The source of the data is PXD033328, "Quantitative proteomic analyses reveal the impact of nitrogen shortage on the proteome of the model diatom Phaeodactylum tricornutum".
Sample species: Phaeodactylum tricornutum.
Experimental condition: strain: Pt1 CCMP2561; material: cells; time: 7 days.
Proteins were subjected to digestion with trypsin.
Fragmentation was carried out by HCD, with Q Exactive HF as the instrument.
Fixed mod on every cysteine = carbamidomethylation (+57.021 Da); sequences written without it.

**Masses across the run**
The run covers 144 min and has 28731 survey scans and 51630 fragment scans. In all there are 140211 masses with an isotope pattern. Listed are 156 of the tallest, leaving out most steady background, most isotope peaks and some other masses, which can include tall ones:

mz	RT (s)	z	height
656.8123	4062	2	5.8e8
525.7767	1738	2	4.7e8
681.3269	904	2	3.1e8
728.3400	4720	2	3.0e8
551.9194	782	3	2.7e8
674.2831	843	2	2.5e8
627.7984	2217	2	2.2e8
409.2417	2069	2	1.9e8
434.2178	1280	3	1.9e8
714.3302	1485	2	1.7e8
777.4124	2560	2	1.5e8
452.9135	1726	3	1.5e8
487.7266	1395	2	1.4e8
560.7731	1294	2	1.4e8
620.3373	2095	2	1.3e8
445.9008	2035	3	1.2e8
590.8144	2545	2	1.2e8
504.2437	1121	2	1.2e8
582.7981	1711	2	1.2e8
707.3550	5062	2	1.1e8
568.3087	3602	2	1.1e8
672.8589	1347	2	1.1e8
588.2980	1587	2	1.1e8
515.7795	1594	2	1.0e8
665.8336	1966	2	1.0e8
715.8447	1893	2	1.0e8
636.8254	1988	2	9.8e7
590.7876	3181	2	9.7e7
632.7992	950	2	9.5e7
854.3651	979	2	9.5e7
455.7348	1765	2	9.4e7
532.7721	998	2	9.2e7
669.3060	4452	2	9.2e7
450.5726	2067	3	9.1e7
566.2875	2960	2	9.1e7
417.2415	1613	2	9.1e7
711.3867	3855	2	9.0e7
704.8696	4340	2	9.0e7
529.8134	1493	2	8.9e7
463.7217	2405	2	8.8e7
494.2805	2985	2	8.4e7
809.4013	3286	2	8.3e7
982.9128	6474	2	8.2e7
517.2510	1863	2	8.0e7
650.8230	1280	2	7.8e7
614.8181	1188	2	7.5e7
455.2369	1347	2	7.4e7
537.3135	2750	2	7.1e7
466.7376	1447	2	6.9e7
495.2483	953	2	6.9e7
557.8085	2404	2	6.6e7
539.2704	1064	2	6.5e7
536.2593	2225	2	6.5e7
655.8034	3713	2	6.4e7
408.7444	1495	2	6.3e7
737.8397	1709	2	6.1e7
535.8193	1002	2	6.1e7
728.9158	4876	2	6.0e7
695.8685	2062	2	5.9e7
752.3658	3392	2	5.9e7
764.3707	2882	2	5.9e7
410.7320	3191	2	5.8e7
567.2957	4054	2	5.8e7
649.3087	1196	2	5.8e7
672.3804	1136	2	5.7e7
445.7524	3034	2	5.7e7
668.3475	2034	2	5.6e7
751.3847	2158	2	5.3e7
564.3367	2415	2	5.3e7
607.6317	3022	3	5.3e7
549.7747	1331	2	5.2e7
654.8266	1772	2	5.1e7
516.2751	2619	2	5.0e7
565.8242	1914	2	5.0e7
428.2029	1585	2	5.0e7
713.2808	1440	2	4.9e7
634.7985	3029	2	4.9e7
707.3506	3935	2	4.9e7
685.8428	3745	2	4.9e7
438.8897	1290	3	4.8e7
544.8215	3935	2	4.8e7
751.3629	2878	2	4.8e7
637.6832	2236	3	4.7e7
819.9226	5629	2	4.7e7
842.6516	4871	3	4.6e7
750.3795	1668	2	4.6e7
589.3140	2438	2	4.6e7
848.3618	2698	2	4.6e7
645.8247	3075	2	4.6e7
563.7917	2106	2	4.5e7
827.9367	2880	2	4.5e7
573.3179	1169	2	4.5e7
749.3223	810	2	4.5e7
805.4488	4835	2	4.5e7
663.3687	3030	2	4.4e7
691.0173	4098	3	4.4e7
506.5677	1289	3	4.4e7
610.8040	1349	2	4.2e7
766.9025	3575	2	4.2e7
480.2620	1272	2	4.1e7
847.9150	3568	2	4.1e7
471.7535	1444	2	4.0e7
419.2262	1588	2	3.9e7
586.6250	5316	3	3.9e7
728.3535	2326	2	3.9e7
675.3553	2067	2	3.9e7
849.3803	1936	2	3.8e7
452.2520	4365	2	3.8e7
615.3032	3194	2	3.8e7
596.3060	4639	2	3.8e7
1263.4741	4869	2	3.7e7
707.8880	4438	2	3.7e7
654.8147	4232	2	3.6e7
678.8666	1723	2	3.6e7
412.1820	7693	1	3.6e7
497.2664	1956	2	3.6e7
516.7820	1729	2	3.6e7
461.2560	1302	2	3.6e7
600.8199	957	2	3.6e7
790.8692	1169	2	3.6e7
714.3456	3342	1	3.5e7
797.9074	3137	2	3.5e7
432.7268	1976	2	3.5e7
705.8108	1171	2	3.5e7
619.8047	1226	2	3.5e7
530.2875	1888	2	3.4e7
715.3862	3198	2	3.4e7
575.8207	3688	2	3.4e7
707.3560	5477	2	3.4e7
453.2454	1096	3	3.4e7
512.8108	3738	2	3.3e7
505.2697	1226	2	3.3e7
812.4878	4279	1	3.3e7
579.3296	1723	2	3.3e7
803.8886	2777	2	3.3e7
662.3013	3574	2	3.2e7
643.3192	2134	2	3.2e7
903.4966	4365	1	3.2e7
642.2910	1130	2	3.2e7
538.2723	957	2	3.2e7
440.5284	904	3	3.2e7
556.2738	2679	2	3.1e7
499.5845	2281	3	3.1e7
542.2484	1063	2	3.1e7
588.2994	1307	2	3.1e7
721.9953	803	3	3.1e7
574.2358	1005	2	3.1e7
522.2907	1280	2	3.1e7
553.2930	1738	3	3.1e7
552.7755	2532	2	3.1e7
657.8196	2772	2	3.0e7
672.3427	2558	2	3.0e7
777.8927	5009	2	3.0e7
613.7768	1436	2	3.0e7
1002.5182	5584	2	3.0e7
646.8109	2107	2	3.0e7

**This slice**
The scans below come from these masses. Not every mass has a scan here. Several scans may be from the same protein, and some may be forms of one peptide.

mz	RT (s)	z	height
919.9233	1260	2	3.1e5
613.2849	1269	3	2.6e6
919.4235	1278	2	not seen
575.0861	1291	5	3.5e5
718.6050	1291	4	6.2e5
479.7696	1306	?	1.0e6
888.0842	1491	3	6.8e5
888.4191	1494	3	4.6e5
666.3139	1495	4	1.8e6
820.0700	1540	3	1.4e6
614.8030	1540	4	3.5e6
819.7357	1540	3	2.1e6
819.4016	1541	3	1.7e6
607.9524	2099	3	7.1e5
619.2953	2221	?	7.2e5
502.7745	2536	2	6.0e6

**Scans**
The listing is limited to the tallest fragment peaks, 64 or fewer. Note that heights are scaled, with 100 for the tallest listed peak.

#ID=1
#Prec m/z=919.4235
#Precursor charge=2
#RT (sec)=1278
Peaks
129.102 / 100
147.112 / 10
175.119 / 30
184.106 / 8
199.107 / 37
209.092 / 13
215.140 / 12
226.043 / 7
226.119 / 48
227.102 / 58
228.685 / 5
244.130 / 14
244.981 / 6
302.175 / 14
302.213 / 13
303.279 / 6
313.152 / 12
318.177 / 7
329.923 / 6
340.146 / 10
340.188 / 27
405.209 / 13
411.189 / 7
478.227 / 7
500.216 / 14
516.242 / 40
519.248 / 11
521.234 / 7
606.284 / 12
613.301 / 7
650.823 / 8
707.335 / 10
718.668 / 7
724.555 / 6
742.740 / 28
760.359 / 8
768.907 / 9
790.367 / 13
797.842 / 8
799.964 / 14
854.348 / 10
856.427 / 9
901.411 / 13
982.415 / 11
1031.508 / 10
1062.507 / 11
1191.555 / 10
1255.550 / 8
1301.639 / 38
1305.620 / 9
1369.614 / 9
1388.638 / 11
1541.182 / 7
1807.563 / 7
Explained peaks: 147.112 [y1], 318.177 [y3], 405.209 [y4], 519.248 [y5], 606.284 [y6], 707.335 [y7], 982.415 [y9], 1255.550 [y11], 244.130 [b2], 856.427 [b7], 129.102 [y1-H2O], 790.367 [y8-CH4SO], 1031.508 [y10-CH4SO], 226.119 [b2-H2O], 227.102 [b2-NH3], 340.188 [internal PEL], 500.216 [internal PELC], 613.301 [internal PELCL]
Best candidate: DKPELCLQM(+15.99)TSNSGNK
Confidence in the match: very high
Source protein: HSF-type DNA-binding domain-containing protein (PHATRDRAFT_44586, B7FUK9)

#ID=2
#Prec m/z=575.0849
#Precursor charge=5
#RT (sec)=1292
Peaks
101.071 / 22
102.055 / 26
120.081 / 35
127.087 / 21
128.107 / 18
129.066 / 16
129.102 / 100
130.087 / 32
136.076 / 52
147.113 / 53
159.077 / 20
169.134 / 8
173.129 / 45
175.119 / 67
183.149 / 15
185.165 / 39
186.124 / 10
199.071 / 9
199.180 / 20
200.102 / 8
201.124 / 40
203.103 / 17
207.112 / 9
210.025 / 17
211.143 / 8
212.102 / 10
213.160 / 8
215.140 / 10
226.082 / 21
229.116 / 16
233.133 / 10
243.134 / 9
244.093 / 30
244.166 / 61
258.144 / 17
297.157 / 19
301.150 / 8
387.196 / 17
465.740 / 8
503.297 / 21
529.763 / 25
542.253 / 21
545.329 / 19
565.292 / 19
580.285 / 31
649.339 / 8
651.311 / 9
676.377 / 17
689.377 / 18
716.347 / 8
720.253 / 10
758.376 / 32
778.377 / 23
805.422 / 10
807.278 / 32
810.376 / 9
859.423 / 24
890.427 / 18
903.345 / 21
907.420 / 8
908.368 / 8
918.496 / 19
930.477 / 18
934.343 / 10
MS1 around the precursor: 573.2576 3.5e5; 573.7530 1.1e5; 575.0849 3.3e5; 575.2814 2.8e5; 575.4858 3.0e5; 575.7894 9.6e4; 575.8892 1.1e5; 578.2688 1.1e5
Explained peaks: 175.119 [y1], 387.196 [y3], 758.376 [y7], 859.423 [y8], 930.477 [y9], 465.740 [y9++], 529.763 [y11++], 580.285 [y12++], 203.103 [a2], 101.071 [immonium Q], 102.055 [immonium E]
Best candidate: TEGKTDEKPIEDAQVATGAATGGEKPDR
Confidence in the match: high
Source protein: HSF-type DNA-binding domain-containing protein (PHATRDRAFT_44586, B7FUK9)

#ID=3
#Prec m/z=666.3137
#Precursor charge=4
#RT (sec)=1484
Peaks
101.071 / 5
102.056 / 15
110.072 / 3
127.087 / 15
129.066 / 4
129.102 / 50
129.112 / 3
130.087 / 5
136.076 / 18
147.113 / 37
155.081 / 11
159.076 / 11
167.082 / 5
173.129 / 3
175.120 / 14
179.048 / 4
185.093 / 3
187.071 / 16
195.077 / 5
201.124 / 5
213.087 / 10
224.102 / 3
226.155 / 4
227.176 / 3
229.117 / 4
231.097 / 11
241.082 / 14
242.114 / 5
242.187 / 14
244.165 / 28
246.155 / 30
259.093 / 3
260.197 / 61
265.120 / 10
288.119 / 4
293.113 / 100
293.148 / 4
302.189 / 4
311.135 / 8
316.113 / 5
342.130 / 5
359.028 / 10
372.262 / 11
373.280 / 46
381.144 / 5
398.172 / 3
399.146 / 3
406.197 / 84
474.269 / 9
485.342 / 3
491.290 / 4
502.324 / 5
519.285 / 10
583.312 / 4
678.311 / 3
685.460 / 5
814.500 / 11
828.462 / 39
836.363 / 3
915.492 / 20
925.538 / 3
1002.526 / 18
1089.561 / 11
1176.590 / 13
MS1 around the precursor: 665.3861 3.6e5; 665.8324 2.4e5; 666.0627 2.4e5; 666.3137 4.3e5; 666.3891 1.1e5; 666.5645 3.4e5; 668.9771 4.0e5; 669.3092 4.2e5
Explained peaks: 147.113 [y1], 244.165 [y2], 372.262 [y3], 485.342 [y4], 685.460 [y6], 814.500 [y7], 259.093 [b2], 129.102 [y1-H2O], 130.087 [y1-NH3], 226.155 [y2-H2O], 925.538 [y8-NH3], 241.082 [b2-H2O], 342.130 [b3-H2O], 399.146 [b4-H2O], 102.056 [a1], 231.097 [a2], 101.071 [immonium Q]
Best candidate: EETGEEADASKEQDEAQESIIKPK isolated at M+1
Confidence in the match: high
Source protein: HSF-type DNA-binding domain-containing protein (PHATRDRAFT_44586, B7FUK9)

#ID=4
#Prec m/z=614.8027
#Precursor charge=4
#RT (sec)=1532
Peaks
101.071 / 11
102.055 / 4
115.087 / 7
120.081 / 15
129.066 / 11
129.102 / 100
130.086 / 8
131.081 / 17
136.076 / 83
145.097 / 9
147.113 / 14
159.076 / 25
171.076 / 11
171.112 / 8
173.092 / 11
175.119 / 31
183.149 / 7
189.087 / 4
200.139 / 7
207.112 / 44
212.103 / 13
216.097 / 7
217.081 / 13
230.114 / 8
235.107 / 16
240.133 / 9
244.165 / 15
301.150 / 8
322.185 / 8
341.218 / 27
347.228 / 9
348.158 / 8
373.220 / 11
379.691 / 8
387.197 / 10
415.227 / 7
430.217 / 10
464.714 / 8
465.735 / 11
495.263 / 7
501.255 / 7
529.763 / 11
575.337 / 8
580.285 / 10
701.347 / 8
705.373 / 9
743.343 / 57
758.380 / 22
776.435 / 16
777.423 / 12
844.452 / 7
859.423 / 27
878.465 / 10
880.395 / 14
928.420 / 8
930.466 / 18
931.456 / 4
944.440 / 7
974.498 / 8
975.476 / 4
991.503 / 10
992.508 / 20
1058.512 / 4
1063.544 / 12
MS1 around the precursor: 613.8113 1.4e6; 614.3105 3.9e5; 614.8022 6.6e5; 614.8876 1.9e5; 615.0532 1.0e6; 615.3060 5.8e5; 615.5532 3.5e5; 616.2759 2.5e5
Relative to scan 2, this peptide measures about 415.21 Da lighter. Shared peaks include that scan's y1, y3, y7, y8, y9, y9++, y11++ and y12++.
Explained peaks: 175.119 [y1], 387.197 [y3], 701.347 [y6], 758.380 [y7], 379.691 [y7++], 859.423 [y8], 430.217 [y8++], 930.466 [y9], 465.735 [y9++], 501.255 [y10++], 1058.512 [y11], 529.763 [y11++], 580.285 [y12++], 217.081 [b2], 928.420 [b8], 464.714 [b8++], 189.087 [a2], 212.103 [internal ATG-H2O], 216.097 [internal TGG], 230.114 [internal ATG], 301.150 [internal ATGA], 101.071 [immonium Q], 102.055 [immonium E]
Best candidate: TDEKPIEDAQVATGAATGGEKPDR
Confidence in the match: high
Source protein: HSF-type DNA-binding domain-containing protein (PHATRDRAFT_44586, B7FUK9)

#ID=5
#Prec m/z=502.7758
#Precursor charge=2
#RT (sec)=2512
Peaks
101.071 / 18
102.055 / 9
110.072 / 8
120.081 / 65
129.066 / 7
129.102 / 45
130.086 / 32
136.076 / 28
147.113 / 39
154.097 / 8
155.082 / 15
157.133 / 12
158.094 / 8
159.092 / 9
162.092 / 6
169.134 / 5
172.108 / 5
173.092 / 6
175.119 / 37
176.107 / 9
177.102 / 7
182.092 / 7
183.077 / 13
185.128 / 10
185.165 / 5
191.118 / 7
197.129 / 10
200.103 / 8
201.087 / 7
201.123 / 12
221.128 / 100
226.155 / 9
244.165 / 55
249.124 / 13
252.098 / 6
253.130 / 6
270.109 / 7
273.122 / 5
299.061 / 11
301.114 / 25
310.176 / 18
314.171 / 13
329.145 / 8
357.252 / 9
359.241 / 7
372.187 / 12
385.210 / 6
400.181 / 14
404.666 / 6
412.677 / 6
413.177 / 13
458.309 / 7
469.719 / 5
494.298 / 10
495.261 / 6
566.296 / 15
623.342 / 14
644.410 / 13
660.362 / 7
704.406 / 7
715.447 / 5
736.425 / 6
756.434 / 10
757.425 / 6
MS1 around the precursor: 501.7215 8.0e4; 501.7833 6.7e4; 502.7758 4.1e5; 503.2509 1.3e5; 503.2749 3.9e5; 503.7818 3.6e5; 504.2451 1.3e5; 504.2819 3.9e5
Explained peaks: 147.113 [y1], 244.165 [y2], 357.252 [y3], 756.434 [y7], 249.124 [b2], 129.102 [y1-H2O], 130.086 [y1-NH3], 226.155 [y2-H2O], 221.128 [a2], 301.114 [internal AND], 329.145 [internal NDV], 400.181 [internal ANDV], 120.081 [immonium F]
Best candidate: TFANDVLPK
Confidence in the match: very high
Source protein: HSF-type DNA-binding domain-containing protein (PHATRDRAFT_44586, B7FUK9)

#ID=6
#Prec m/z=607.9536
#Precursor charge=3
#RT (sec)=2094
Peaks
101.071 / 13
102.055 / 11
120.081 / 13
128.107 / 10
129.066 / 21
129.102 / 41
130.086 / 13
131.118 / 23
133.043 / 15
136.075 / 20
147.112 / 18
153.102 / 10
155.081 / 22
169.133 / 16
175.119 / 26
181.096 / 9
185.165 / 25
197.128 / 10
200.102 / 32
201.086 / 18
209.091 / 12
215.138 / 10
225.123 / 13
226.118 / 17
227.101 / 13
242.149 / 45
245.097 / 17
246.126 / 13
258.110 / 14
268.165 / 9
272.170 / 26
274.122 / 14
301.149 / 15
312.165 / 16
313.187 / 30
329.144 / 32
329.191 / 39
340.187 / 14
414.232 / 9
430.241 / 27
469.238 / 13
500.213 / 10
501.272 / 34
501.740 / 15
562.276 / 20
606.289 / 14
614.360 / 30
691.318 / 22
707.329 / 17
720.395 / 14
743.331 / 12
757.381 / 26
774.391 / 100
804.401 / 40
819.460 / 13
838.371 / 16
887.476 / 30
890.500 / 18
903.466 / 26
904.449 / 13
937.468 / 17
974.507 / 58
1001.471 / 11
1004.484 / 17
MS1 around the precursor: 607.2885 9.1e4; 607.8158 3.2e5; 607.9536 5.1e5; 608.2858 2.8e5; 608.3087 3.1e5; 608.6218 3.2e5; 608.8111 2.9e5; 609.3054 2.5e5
Compared with scan 1, this peptide measures about 15.99 Da lighter. Shared peaks include that scan's y1, y6 and y7.
Explained peaks: 147.112 [y1], 606.289 [y6], 707.329 [y7], 838.371 [y8], 743.331 [b6], 129.102 [y1-H2O], 130.086 [y1-NH3], 301.149 [y3-NH3], 226.118 [b2-H2O], 227.101 [b2-NH3], 313.187 [a3], 101.071 [immonium Q], 102.055 [immonium E], 133.043 [immonium C(cam)]
Best candidate: DKPELCLQMTSNSGNK
Confidence in the match: high
Source protein: HSF-type DNA-binding domain-containing protein (PHATRDRAFT_44586, B7FUK9)

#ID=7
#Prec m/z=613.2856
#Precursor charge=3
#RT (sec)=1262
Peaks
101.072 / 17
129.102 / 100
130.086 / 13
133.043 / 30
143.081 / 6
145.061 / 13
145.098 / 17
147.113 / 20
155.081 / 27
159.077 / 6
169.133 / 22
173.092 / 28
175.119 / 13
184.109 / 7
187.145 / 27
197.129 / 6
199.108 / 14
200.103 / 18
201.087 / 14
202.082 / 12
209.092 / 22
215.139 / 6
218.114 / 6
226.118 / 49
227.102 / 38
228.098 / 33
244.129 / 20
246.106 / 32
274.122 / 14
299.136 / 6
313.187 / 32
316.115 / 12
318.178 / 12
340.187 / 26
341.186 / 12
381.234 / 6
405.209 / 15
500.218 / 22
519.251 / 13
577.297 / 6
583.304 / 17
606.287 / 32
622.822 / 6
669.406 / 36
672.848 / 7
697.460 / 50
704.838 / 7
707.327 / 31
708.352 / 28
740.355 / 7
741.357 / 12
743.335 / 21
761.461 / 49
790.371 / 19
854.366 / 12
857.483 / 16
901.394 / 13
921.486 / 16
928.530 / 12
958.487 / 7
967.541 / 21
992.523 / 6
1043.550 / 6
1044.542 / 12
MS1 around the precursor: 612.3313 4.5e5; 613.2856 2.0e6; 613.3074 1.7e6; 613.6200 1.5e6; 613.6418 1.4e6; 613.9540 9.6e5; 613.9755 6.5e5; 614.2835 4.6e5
The same neutral mass as scan 1, at another charge and at about the same time. Shared peaks include that scan's b2, y1, y3, y4, y5, y6 and y7.
Explained peaks: 147.113 [y1], 318.178 [y3], 405.209 [y4], 519.251 [y5], 606.287 [y6], 707.327 [y7], 854.366 [y8], 244.129 [b2], 341.186 [b3], 583.304 [b5], 743.335 [b6], 129.102 [y1-H2O], 130.086 [y1-NH3], 790.371 [y8-CH4SO], 226.118 [b2-H2O], 227.102 [b2-NH3], 313.187 [a3], 340.187 [internal PEL], 500.218 [internal PELC], 741.357 [internal PELCLQ], 101.072 [immonium Q], 133.043 [immonium C(cam)]
Best candidate: DKPELCLQM(+15.99)TSNSGNK
Confidence in the match: very high
Source protein: HSF-type DNA-binding domain-containing protein (PHATRDRAFT_44586, B7FUK9)

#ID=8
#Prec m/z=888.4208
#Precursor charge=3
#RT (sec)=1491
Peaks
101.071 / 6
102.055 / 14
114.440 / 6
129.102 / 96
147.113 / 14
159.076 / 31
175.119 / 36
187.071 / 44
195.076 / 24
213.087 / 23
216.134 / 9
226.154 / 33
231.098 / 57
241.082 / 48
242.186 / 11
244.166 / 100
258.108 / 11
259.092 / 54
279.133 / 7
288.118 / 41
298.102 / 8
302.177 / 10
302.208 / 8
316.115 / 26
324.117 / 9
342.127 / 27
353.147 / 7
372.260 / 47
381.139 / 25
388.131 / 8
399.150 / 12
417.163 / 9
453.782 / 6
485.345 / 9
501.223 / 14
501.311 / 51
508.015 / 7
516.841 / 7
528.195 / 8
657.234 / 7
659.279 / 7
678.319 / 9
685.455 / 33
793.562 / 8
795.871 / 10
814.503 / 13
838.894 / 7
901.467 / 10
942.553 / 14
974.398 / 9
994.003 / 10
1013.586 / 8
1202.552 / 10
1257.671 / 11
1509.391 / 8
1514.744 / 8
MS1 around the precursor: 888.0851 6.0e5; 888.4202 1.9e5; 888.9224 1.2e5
Explained peaks: 147.113 [y1], 244.166 [y2], 372.260 [y3], 485.345 [y4], 685.455 [y6], 814.503 [y7], 942.553 [y8], 1013.586 [y9], 1257.671 [y11], 1514.744 [y13], 994.003 [y18++], 259.092 [b2], 417.163 [b4], 129.102 [y1-H2O], 226.154 [y2-H2O], 241.082 [b2-H2O], 342.127 [b3-H2O], 399.150 [b4-H2O], 528.195 [b5-H2O], 657.234 [b6-H2O], 102.055 [a1], 231.098 [a2], 159.076 [internal TG], 187.071 [internal GE], 216.134 [internal SK], 242.186 [internal IK], 258.108 [internal EQ], 288.118 [internal ETG], 298.102 [internal GEE-H2O], 316.115 [internal GEE], 101.071 [immonium Q]
Best candidate: EETGEEADASKEQDEAQESIIKPK isolated at M+2
Confidence in the match: very high
Source protein: HSF-type DNA-binding domain-containing protein (PHATRDRAFT_44586, B7FUK9)

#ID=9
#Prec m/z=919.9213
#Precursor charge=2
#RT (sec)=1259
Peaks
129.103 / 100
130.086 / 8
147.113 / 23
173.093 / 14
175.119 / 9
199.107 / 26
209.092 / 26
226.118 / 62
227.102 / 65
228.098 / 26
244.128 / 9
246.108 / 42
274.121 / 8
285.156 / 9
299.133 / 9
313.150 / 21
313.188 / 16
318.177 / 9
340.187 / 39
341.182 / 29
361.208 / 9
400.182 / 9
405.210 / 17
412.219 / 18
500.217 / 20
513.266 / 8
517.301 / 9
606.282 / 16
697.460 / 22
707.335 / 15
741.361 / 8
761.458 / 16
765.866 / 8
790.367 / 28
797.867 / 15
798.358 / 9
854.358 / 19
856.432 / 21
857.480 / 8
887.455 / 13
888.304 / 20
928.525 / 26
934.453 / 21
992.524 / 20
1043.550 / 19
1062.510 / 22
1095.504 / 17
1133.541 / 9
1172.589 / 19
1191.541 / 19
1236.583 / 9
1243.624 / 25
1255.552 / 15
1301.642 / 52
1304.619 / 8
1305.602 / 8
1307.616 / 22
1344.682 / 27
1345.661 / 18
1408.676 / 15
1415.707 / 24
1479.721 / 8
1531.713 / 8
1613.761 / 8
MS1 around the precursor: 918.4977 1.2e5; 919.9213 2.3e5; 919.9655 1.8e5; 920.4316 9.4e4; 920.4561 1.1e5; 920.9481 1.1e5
Explained peaks: 147.113 [y1], 318.177 [y3], 405.210 [y4], 606.282 [y6], 707.335 [y7], 854.358 [y8], 1095.504 [y10], 1255.552 [y11], 797.867 [y14++], 244.128 [b2], 341.182 [b3], 856.432 [b7], 129.103 [y1-H2O], 130.086 [y1-NH3], 790.367 [y8-CH4SO], 1191.541 [y11-CH4SO], 1304.619 [y12-CH4SO], 765.866 [y14-CH4SO++], 226.118 [b2-H2O], 227.102 [b2-NH3], 313.188 [a3], 340.187 [internal PEL], 500.217 [internal PELC], 741.361 [internal PELCLQ]
Best candidate: DKPELCLQM(+15.99)TSNSGNK isolated at M+1
Confidence in the match: very high
Source protein: HSF-type DNA-binding domain-containing protein (PHATRDRAFT_44586, B7FUK9)

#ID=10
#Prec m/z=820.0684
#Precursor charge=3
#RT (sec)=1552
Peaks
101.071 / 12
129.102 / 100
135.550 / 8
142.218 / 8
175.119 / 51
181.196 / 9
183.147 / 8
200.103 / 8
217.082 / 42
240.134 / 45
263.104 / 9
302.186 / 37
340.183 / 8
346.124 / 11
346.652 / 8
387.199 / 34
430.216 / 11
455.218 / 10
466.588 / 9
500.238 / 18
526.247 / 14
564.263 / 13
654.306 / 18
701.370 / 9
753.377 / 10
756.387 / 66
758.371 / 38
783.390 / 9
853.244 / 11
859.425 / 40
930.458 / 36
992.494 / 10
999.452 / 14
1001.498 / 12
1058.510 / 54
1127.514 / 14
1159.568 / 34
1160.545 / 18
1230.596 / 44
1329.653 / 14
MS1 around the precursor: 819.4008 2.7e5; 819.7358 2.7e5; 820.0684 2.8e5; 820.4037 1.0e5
Explained peaks: 175.119 [y1], 387.199 [y3], 701.370 [y6], 758.371 [y7], 859.425 [y8], 430.216 [y8++], 930.458 [y9], 1001.498 [y10], 1058.510 [y11], 1159.568 [y12], 1230.596 [y13], 1329.653 [y14], 217.082 [b2], 346.124 [b3], 999.452 [b9], 500.238 [b9++], 1127.514 [b10], 564.263 [b10++], 756.387 [y16-NH3++], 200.103 [internal AQ], 340.183 [internal PIE], 526.247 [internal PIEDA], 654.306 [internal PIEDAQ], 101.071 [immonium Q]
Best candidate: TDEKPIEDAQVATGAATGGEKPDR isolated at M+2
Confidence in the match: very high
Source protein: HSF-type DNA-binding domain-containing protein (PHATRDRAFT_44586, B7FUK9)

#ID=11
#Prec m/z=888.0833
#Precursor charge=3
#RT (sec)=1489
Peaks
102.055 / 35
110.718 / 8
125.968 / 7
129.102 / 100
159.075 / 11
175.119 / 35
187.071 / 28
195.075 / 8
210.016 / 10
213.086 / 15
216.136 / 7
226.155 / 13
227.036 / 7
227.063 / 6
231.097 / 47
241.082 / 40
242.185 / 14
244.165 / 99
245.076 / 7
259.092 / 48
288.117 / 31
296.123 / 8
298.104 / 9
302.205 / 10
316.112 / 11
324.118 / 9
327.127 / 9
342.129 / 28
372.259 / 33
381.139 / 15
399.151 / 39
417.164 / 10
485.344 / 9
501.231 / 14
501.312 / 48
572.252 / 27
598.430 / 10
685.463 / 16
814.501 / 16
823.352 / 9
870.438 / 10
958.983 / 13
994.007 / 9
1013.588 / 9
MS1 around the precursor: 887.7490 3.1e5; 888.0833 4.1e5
Explained peaks: 244.165 [y2], 372.259 [y3], 485.344 [y4], 598.430 [y5], 685.463 [y6], 814.501 [y7], 1013.588 [y9], 994.007 [y18++], 259.092 [b2], 417.164 [b4], 129.102 [y1-H2O], 226.155 [y2-H2O], 241.082 [b2-H2O], 342.129 [b3-H2O], 399.151 [b4-H2O], 102.055 [a1], 231.097 [a2], 159.075 [internal TG], 187.071 [internal GE], 216.136 [internal SK], 242.185 [internal IK], 245.076 [internal DE], 288.117 [internal ETG], 298.104 [internal GEE-H2O], 316.112 [internal GEE], 501.231 [internal KEQD]
Best candidate: EETGEEADASKEQDEAQESIIKPK isolated at M+1
Confidence in the match: high
Source protein: HSF-type DNA-binding domain-containing protein (PHATRDRAFT_44586, B7FUK9)

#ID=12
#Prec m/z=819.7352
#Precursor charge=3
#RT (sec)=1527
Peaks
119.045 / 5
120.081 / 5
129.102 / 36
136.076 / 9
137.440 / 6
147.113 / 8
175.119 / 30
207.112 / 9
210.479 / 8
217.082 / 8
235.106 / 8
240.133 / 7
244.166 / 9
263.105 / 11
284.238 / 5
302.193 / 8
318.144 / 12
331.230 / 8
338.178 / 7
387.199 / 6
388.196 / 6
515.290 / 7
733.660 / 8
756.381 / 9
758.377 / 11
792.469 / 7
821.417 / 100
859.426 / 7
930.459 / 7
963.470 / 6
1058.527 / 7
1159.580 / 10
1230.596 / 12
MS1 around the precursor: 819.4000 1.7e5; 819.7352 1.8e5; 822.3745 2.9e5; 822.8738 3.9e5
Explained peaks: 175.119 [y1], 387.199 [y3], 515.290 [y4], 758.377 [y7], 859.426 [y8], 930.459 [y9], 1058.527 [y11], 1159.580 [y12], 1230.596 [y13], 217.082 [b2], 756.381 [y16-NH3++]
Best candidate: TDEKPIEDAQVATGAATGGEKPDR isolated at M+1
Confidence in the match: high
Source protein: HSF-type DNA-binding domain-containing protein (PHATRDRAFT_44586, B7FUK9)

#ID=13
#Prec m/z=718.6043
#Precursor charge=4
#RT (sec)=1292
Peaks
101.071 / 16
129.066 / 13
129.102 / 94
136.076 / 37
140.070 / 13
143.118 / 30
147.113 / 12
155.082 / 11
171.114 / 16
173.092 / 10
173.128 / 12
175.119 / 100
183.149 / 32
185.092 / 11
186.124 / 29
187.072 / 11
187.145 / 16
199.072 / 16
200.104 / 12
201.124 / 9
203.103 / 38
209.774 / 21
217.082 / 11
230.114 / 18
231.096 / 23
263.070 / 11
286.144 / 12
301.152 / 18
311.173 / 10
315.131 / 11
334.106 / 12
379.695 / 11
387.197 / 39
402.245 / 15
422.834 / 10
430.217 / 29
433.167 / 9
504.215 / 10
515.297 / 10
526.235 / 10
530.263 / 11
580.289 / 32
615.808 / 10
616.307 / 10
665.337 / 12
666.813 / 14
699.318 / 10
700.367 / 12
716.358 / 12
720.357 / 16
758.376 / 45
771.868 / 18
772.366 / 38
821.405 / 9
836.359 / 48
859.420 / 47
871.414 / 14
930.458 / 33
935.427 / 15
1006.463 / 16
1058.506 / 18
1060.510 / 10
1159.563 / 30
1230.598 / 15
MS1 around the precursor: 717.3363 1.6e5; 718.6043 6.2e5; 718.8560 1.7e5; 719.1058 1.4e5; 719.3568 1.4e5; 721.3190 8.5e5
The same neutral mass as scan 2, at another charge and at about the same time. Recurring here: scan 2's y1, y3, y7, y8, y9 and y12++.
Explained peaks: 175.119 [y1], 387.197 [y3], 515.297 [y4], 758.376 [y7], 379.695 [y7++], 859.420 [y8], 430.217 [y8++], 930.458 [y9], 1058.506 [y11], 1159.563 [y12], 580.289 [y12++], 1230.598 [y13], 615.808 [y13++], 665.337 [y14++], 231.096 [b2], 771.868 [b14++], 821.405 [b15++], 720.357 [y15-H2O++], 871.414 [b8-H2O], 699.318 [b13-NH3++], 203.103 [a2], 129.066 [internal GA], 143.118 [internal VA-CO], 155.082 [internal AT-H2O], 171.114 [internal VA], 173.092 [internal AT], 186.124 [internal GK], 187.072 [internal EG], 199.072 [internal TD-H2O], 200.104 [internal AQ], 217.082 [internal TD], 230.114 [internal ATG], 301.152 [internal ATGA], 315.131 [internal DAQ], 101.071 [immonium Q], 616.307 [y13++ iso1]
Best candidate: TEGKTDEKPIEDAQVATGAATGGEKPDR
Confidence in the match: high
Source protein: HSF-type DNA-binding domain-containing protein (PHATRDRAFT_44586, B7FUK9)

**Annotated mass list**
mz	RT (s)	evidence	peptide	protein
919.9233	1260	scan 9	DKPELCLQM(+15.99)TSNSGNK isolated at M+1	HSF-type DNA-binding domain-containing protein (B7FUK9)
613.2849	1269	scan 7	DKPELCLQM(+15.99)TSNSGNK	HSF-type DNA-binding domain-containing protein (B7FUK9)
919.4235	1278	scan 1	DKPELCLQM(+15.99)TSNSGNK	HSF-type DNA-binding domain-containing protein (B7FUK9)
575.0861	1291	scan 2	TEGKTDEKPIEDAQVATGAATGGEKPDR	HSF-type DNA-binding domain-containing protein (B7FUK9)
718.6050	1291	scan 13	TEGKTDEKPIEDAQVATGAATGGEKPDR	HSF-type DNA-binding domain-containing protein (B7FUK9)
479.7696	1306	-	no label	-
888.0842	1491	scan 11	EETGEEADASKEQDEAQESIIKPK isolated at M+1	HSF-type DNA-binding domain-containing protein (B7FUK9)
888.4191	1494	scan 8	EETGEEADASKEQDEAQESIIKPK isolated at M+2	HSF-type DNA-binding domain-containing protein (B7FUK9)
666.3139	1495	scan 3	EETGEEADASKEQDEAQESIIKPK isolated at M+1	HSF-type DNA-binding domain-containing protein (B7FUK9)
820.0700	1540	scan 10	TDEKPIEDAQVATGAATGGEKPDR isolated at M+2	HSF-type DNA-binding domain-containing protein (B7FUK9)
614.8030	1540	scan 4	TDEKPIEDAQVATGAATGGEKPDR	HSF-type DNA-binding domain-containing protein (B7FUK9)
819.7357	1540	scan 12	TDEKPIEDAQVATGAATGGEKPDR isolated at M+1	HSF-type DNA-binding domain-containing protein (B7FUK9)
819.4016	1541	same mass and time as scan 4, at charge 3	TDEKPIEDAQVATGAATGGEKPDR	HSF-type DNA-binding domain-containing protein (B7FUK9)
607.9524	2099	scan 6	DKPELCLQMTSNSGNK	HSF-type DNA-binding domain-containing protein (B7FUK9)
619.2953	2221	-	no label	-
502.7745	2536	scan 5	TFANDVLPK	HSF-type DNA-binding domain-containing protein (B7FUK9)

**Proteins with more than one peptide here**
- Scans 1, 2, 3, 4, 5, 6, 7, 8, 9, 10, 11, 12 and 13: 5 peptides of HSF-type DNA-binding domain-containing protein (PHATRDRAFT_44586, B7FUK9). These scans cover residues 129-156, 221-229, 268-283 and 316-339 of its 344 residues.